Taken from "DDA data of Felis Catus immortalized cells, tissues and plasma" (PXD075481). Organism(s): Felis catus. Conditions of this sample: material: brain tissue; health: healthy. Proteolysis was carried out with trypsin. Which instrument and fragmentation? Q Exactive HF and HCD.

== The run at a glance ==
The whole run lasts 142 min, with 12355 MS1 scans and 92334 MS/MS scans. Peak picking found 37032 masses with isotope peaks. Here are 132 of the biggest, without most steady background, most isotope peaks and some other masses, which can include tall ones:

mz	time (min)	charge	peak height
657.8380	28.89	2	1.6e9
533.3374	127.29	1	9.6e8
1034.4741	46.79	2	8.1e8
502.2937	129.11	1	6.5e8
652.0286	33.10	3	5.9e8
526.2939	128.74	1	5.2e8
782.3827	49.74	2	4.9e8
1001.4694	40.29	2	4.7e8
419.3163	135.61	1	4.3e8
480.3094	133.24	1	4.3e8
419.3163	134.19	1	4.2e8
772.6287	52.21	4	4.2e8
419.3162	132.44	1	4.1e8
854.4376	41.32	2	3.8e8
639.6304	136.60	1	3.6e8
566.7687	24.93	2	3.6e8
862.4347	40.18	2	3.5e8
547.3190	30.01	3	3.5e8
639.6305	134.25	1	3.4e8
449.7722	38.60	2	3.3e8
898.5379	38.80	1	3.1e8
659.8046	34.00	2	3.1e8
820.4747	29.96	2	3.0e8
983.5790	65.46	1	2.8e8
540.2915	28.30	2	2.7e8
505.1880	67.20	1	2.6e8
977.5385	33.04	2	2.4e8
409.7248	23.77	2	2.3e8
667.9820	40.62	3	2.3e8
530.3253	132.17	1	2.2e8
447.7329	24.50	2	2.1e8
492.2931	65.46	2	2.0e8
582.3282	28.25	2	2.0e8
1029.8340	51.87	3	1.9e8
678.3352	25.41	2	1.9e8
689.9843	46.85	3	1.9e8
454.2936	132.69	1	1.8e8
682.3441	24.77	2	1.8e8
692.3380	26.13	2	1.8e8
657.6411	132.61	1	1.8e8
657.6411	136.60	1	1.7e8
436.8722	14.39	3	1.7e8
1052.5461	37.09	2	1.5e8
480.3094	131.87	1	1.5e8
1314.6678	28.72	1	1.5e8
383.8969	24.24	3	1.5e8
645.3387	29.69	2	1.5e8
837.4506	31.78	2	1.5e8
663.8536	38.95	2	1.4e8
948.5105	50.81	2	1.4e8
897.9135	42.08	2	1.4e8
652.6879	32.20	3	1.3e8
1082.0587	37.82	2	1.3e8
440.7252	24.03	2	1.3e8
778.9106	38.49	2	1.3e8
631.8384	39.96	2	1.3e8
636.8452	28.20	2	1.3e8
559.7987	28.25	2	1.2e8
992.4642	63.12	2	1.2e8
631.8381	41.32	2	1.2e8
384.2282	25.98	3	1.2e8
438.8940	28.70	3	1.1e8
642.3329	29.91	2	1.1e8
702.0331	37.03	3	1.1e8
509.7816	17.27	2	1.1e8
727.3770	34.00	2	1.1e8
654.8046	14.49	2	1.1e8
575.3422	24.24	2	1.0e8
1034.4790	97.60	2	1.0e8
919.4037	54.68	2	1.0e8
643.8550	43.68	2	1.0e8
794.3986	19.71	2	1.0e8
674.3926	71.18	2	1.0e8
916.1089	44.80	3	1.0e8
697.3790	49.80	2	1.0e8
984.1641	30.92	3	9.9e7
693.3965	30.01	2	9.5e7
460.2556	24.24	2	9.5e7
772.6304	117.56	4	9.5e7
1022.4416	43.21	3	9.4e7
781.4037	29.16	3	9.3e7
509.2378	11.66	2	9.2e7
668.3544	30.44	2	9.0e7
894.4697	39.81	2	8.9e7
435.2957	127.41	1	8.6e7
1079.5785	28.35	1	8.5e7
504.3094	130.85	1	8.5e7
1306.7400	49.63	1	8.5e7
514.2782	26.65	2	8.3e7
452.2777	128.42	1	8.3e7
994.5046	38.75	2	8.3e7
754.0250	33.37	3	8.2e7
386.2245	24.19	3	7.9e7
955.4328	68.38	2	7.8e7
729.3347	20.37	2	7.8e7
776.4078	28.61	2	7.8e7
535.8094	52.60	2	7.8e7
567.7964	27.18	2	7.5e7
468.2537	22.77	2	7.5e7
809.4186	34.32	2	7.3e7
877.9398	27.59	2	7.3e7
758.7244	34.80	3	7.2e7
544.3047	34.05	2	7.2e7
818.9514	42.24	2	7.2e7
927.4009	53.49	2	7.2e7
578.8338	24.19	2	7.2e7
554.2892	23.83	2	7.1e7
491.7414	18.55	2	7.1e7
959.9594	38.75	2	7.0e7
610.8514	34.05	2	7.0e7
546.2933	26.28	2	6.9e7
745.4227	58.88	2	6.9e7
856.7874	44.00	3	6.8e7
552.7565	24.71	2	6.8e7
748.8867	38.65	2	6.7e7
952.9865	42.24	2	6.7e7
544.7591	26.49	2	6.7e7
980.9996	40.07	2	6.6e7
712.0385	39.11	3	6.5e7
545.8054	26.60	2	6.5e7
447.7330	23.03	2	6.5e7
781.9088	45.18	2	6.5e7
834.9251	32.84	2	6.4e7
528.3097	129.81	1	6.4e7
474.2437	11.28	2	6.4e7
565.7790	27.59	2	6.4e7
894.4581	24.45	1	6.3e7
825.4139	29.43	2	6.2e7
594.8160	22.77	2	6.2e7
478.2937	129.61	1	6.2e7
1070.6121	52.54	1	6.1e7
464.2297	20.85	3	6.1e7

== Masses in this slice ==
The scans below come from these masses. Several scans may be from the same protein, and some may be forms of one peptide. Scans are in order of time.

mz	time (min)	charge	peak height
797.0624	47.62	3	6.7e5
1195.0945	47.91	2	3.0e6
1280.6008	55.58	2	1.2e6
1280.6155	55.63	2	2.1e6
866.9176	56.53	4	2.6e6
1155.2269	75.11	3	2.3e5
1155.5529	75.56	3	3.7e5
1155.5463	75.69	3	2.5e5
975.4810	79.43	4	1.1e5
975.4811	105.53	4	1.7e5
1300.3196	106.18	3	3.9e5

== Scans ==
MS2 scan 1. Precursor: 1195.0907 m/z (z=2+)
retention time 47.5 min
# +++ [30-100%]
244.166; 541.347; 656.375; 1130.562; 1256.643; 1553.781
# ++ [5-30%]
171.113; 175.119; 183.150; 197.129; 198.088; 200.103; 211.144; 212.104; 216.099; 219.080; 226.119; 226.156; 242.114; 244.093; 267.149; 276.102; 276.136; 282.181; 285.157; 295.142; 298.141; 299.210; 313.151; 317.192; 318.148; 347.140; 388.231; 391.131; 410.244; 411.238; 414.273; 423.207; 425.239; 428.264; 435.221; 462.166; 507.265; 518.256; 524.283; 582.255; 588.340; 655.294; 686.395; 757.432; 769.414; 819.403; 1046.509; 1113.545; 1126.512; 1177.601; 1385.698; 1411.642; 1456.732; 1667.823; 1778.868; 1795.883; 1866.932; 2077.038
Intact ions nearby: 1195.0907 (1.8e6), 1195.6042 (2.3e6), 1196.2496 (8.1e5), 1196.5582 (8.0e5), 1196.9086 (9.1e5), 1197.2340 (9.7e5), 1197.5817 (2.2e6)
Top hit: SPGAPLAQNPAEPLC(+57.02)EAGAAVAAAR
Est. probability: 99%
Interpreted peaks:
1553.781  y16
1256.643  y13
1667.823  y17
175.119  y1
282.181  int(APL)
410.244  int(PLAQ)
295.142  b4-H2O
242.114  b3
1795.883  y18
313.151  b4
1866.932  y19
1456.732  y15
524.283  int(PLAQN)
226.119  int(PGA)
388.231  y4
757.432  y9
285.157  a4
1046.509  y11
1385.698  y14
2077.038  y21
1778.868  y18-NH3
686.395  y8
200.103  int(AGA)
819.403  b9-NH3
298.141  int(PAE)
317.192  y3

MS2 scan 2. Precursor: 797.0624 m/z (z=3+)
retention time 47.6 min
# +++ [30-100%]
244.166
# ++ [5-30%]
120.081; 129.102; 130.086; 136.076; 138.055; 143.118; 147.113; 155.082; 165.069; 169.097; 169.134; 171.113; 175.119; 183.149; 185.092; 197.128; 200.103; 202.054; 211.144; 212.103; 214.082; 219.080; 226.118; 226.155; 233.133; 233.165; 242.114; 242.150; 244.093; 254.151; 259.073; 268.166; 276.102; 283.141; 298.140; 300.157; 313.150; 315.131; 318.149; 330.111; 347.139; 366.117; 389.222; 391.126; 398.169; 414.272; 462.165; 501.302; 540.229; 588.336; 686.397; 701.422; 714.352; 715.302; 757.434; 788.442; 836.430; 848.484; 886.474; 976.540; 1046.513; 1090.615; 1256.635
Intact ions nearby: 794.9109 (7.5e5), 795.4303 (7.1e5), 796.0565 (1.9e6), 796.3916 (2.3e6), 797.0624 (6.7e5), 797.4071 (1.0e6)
Same neutral mass as scan 1, in a different charge state and at about the same time. Shared peaks include scan 1's b3, b4, y1, y8, y9, y11 and y13.
Top hit: SPGAPLAQNPAEPLC(+57.02)EAGAAVAAAR
Est. probability: 90%
Interpreted peaks:
686.397  y8
757.434  y9
1046.513  y11
175.119  y1
1256.635  y13
836.430  b9
185.092  b2
886.474  y10
313.150  b4
242.114  b3

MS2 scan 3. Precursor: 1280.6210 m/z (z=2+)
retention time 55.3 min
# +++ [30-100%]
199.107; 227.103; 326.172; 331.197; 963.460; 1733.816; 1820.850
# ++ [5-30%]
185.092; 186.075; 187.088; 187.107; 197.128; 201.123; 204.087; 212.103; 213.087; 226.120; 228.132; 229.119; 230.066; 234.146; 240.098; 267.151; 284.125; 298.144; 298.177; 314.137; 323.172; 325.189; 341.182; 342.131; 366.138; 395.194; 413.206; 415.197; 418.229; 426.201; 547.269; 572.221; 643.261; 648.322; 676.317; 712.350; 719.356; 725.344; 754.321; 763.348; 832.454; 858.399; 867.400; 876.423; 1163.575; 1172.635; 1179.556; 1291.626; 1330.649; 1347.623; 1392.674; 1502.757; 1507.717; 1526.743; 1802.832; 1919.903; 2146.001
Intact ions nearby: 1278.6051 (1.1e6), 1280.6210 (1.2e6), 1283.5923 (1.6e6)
Top hit: DLWPEVSPEDTQSLSLSEESPSK
Est. probability: 99%
Interpreted peaks:
227.103  int(PE)
1733.816  y16
326.172  int(PEV)
1820.850  y17
331.197  y3
963.460  y9
199.107  int(PE-CO)
763.348  y7
418.229  y4
201.123  a2
2146.001  y20
1163.575  y11
415.197  b3
229.119  b2
1392.674  y13
1291.626  y12
234.146  y2
185.092  int(SP)
342.131  int(PED)
858.399  y16-H2O++
676.317  y6
187.107  int(VS)
1802.832  y17-H2O
867.400  y16++
1507.717  y14
1919.903  y18
547.269  y5
876.423  y8

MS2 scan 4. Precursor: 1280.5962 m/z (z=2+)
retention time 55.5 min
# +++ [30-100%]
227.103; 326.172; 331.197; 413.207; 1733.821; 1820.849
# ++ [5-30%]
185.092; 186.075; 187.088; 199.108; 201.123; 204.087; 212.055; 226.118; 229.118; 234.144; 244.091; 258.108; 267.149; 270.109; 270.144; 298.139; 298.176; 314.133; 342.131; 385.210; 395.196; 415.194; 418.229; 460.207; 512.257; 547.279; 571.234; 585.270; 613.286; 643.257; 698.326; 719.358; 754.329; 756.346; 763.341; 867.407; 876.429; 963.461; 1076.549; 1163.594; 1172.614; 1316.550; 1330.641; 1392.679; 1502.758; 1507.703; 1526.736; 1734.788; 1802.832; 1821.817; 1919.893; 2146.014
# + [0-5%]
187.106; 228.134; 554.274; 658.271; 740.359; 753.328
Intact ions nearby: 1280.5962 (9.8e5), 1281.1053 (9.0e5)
Same precursor as scan 3 and at about the same time. The peaks in common include that scan's y11, y13, y14, y16, y16++, y17, y18 and y20.
Top hit: DLWPEVSPEDTQSLSLSEESPSK
Est. probability: 99%
Interpreted peaks:
227.103  int(PE)
1733.821  y16
326.172  int(PEV)
1820.849  y17
331.197  y3
763.341  y7
199.108  int(PE-CO)
963.461  y9
418.229  y4
1163.594  y11
415.194  b3
201.123  a2
1392.679  y13
229.118  b2
1507.703  y14
185.092  int(SP)
342.131  int(PED)
547.279  y5
1919.893  y18
234.144  y2
314.133  int(SPE)
1802.832  y17-H2O
512.257  b4
1076.549  y10
867.407  y16++
2146.014  y20
571.234  int(PEDTQ)
876.429  y8
740.359  b6
187.106  int(VS)
658.271  int(PEDTQS)

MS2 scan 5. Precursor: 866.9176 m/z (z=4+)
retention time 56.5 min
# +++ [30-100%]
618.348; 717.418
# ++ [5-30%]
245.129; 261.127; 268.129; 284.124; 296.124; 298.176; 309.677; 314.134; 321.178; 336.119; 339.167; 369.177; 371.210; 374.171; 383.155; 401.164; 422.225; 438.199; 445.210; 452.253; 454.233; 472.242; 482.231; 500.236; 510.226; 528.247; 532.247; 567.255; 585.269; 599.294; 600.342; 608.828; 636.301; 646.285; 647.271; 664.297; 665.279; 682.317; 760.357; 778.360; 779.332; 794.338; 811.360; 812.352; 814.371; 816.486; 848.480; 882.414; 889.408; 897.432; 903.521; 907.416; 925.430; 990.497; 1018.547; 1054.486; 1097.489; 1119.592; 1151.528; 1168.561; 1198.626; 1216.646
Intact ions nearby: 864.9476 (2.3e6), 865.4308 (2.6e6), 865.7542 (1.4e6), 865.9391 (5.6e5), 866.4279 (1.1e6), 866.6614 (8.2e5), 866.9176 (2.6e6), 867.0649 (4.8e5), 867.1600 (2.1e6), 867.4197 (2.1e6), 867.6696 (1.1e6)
Top hit: FPTSTYDLPEPEGPGPFEASQPTDSVVPVTSSK selected as M+1
Est. probability: 85%
Alternatives: FPTSTYDLPEPEGPGPFEASQ(+0.98)PTDSVVPVTSSK 5%
A deamidated peptide is hard to tell from a heavier isotope of the unmodified one.
Interpreted peaks (top candidate):
618.348  y6
717.418  y7
1216.646  y12
422.225  y4
812.352  b7
284.124  int(PEG)
925.430  b8
1151.528  b10
314.134  int(PTD)
1018.547  y10
374.171  int(PFE)
665.279  int(PTSTYD)
321.178  y3
608.828  y12++
903.521  y9
528.247  int(PGPFE)
897.432  a8
245.129  b2
907.416  b8-H2O
438.199  int(PEGPG)
500.236  int(PTDSV)
296.124  int(PTD-H2O)
1119.592  y11
816.486  y8
298.176  int(PVT)
600.342  y6-H2O
445.210  int(PFEA)
309.677  y6++
794.338  b7-H2O
472.242  int(PVTSS)
1198.626  y12-H2O

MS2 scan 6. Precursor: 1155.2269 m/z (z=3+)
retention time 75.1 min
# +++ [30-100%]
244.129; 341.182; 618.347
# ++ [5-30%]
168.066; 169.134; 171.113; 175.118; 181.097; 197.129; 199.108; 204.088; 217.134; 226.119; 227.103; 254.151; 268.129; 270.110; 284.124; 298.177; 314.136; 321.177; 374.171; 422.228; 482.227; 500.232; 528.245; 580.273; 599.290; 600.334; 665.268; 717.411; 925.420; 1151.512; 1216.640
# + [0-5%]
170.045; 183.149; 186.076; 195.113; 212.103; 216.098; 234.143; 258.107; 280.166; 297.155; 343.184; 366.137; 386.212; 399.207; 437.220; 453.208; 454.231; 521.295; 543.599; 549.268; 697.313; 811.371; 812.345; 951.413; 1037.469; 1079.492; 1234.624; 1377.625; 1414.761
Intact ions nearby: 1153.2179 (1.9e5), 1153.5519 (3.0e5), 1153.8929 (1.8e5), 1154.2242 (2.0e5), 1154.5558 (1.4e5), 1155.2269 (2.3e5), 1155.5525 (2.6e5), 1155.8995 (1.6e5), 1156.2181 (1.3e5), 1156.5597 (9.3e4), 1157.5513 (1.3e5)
Top hit: FPTSTYDLPEPEGPGPFEASQPTDSVVPVTSSK
Est. probability: 90%
Interpreted peaks:
618.347  y6
422.228  y4
1216.640  y12
717.411  y7
314.136  int(PTD)
217.134  a2
298.177  int(PVT)
321.177  y3
374.171  int(PFE)
528.245  int(PGPFE)
600.334  y6-H2O
1151.512  b10
284.124  int(PEG)
500.232  int(PTDSV)
925.420  b8
812.345  b7
1377.625  b12
280.166  int(PVT-H2O)
521.295  y5
697.313  b6
234.143  y2
212.103  int(GPG)

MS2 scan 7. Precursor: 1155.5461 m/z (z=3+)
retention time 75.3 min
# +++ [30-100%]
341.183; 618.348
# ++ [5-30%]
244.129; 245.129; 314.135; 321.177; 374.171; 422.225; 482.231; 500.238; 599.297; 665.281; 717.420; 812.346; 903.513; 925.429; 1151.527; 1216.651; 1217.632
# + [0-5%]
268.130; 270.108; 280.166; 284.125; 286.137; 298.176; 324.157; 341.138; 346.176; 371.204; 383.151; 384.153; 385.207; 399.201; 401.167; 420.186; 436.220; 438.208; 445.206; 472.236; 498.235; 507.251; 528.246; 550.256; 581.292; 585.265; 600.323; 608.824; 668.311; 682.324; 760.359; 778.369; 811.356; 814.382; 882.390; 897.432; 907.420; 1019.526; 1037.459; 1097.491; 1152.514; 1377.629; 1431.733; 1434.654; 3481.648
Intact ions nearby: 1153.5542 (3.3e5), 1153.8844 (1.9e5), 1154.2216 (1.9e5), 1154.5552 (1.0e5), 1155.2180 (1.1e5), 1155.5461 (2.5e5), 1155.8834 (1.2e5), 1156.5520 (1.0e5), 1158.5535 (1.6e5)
Top hit: FPTSTYDLPEPEGPGPFEASQPTDSVVPVTSSK selected as M+1
Est. probability: 90%
Interpreted peaks:
618.348  y6
1216.651  y12
422.225  y4
717.420  y7
321.177  y3
245.129  b2
314.135  int(PTD)
374.171  int(PFE)
812.346  b7
1151.527  b10
925.429  b8
500.238  int(PTDSV)
665.281  int(PTSTYD)
903.513  y9
528.246  int(PGPFE)
284.125  int(PEG)
401.167  int(PTDS)
298.176  int(PVT)
897.432  a8
907.420  b8-H2O
1377.629  b12
385.207  int(PVTS)
1434.654  b13
1431.733  y14
280.166  int(PVT-H2O)
346.176  b3
399.201  int(PGPF)
324.157  int(PEP)
445.206  int(PFEA)
608.824  y12++

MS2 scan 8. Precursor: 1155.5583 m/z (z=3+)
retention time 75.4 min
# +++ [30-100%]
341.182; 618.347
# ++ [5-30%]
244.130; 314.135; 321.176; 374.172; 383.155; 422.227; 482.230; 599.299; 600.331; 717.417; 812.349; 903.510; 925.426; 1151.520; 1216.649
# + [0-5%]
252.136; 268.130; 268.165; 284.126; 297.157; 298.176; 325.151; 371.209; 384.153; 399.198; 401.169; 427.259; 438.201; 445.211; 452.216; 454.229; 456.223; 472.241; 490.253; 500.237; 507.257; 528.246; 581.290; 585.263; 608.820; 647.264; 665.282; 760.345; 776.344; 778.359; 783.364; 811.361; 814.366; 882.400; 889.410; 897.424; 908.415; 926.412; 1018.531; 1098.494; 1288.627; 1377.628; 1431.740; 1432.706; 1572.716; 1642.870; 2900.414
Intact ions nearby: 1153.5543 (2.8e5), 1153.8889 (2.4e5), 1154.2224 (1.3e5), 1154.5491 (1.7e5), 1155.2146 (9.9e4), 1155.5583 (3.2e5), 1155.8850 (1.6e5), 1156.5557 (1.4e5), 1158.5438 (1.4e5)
Top hit: FPTSTYDLPEPEGPGPFEASQPTDSVVPVTSSK selected as M+1
Est. probability: 90%
Interpreted peaks:
618.347  y6
1216.649  y12
422.227  y4
717.417  y7
925.426  b8
1151.520  b10
812.349  b7
314.135  int(PTD)
600.331  y6-H2O
903.510  y9
374.172  int(PFE)
321.176  y3
500.237  int(PTDSV)
1018.531  y10
665.282  int(PTSTYD)
298.176  int(PVT)
401.169  int(PTDS)
1431.740  y14
528.246  int(PGPFE)
608.820  y12++
472.241  int(PVTSS)
1377.628  b12
284.126  int(PEG)
445.211  int(PFEA)
438.201  int(PEGPG)
252.136  int(PGP)

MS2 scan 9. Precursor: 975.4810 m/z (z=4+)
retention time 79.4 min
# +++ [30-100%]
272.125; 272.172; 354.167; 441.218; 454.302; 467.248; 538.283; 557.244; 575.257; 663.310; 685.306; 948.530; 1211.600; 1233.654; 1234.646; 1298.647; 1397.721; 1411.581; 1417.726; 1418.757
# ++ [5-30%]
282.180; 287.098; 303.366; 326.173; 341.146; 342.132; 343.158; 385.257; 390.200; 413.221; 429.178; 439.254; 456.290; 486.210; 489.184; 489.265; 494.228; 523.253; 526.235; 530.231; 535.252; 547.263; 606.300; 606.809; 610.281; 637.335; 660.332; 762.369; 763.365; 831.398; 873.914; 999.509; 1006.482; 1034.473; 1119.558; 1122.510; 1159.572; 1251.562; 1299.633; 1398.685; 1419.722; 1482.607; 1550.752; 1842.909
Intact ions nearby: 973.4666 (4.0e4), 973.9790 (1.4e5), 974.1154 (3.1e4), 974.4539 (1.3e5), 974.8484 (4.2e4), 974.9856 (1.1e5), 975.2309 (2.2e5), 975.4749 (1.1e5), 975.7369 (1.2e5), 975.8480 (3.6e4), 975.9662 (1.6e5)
Top hit: DGVLQFPDQSLSPEDAESVSVLSVVSPDTANQEAIPR selected as M+2
Est. probability: 75%
Alternatives: DGVLQFPDQ(+0.98)SLSPEDAESVSVLSVVSPDTANQEAIPR selected as M+1 15%
A deamidated peptide is hard to tell from a heavier isotope of the unmodified one.
Interpreted peaks (top candidate):
272.172  y2
1211.600  y11
1298.647  y12
272.125  b3
1397.721  y13
606.300  y11++
342.132  int(PED)
660.332  b6
999.509  y9
1299.633  prec+++
456.290  y4
341.146  int(PDQ)
282.180  int(AIP)
385.257  y3

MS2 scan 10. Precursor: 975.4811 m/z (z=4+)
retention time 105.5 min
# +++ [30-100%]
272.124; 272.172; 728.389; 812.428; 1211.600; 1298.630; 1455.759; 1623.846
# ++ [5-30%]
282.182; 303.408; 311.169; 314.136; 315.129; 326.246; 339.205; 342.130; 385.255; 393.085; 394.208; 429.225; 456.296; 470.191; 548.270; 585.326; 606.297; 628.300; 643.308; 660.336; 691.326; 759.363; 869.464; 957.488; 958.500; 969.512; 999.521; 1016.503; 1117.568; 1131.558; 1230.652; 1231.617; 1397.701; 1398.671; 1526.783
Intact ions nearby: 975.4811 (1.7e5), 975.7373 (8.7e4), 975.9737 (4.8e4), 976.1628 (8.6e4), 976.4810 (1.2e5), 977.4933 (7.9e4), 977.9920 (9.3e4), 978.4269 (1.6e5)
Top hit: DGVLQFPDQSLSPEDAESVSVLSVVSPDTANQEAIPR selected as M+2
Est. probability: 75%
Alternatives: DGVLQFPDQ(+0.98)SLSPEDAESVSVLSVVSPDTANQEAIPR selected as M+1 15%
A deamidated peptide is hard to tell from a heavier isotope of the unmodified one.
Interpreted peaks (top candidate):
272.172  y2
1211.600  y11
272.124  b3
1298.630  y12
282.182  int(AIP)
456.296  y4
660.336  b6
385.255  y3
314.136  int(SPE)
999.521  y9
1397.701  y13
643.308  b6-NH3
342.130  int(PED)
606.297  y11++

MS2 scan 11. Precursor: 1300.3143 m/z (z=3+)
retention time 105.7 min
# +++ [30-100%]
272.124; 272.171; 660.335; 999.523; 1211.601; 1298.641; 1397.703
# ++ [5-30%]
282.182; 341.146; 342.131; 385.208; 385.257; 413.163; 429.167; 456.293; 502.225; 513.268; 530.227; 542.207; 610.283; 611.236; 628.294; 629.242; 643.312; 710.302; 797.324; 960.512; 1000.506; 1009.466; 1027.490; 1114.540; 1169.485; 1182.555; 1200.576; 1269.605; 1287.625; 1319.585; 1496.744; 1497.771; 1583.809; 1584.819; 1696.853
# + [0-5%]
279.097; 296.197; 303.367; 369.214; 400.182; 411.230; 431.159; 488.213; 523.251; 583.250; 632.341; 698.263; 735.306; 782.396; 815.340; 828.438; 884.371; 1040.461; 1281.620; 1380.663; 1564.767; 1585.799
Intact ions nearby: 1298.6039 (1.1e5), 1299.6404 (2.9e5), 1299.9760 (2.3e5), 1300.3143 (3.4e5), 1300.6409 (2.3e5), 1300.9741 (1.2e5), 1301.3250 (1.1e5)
Top hit: DGVLQFPDQSLSPEDAESVSVLSVVSPDTANQEAIPR selected as M+2
Est. probability: 90%
Interpreted peaks:
272.171  y2
1211.601  y11
1397.703  y13
1298.641  y12
272.124  b3
999.523  y9
660.335  b6
542.207  int(PEDAE)
1584.819  y15 M+1
513.268  b5
1583.809  y15
1287.625  b12
628.294  int(PDQSLS)
629.242  int(PEDAES)
456.293  y4
385.208  b4
342.131  int(PED)
341.146  int(PDQ)
385.257  y3
643.312  b6-NH3
1269.605  b12-H2O
1114.540  y10
282.182  int(AIP)
1200.576  b11
488.213  int(QFPD)
1281.620  y12-NH3
632.341  a6
1380.663  y13-NH3

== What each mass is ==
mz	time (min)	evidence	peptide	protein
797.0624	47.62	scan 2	SPGAPLAQNPAEPLC(+57.02)EAGAAVAAAR	MAP1A
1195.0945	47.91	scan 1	SPGAPLAQNPAEPLC(+57.02)EAGAAVAAAR	MAP1A
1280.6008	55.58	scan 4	DLWPEVSPEDTQSLSLSEESPSK	MAP1A
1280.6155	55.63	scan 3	DLWPEVSPEDTQSLSLSEESPSK	MAP1A
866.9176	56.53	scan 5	FPTSTYDLPEPEGPGPFEASQPTDSVVPVTSSK selected as M+1	MAP1A
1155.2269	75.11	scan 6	FPTSTYDLPEPEGPGPFEASQPTDSVVPVTSSK	MAP1A
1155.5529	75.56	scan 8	FPTSTYDLPEPEGPGPFEASQPTDSVVPVTSSK selected as M+1	MAP1A
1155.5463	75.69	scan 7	FPTSTYDLPEPEGPGPFEASQPTDSVVPVTSSK selected as M+1	MAP1A
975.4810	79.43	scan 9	DGVLQFPDQSLSPEDAESVSVLSVVSPDTANQEAIPR selected as M+2 (uncertain)	MAP1A
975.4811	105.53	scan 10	DGVLQFPDQSLSPEDAESVSVLSVVSPDTANQEAIPR selected as M+2 (uncertain)	MAP1A
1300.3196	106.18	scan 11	DGVLQFPDQSLSPEDAESVSVLSVVSPDTANQEAIPR selected as M+2	MAP1A

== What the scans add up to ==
- Scans 1, 2, 3, 4, 5, 6, 7, 8, 9, 10 and 11: 4 peptides of Microtubule associated protein 1A (MAP1A, A0ABI7Z5R3). These scans cover residues 25-49, 1006-1038, 1372-1408 and 1421-1443 of its 3034 residues.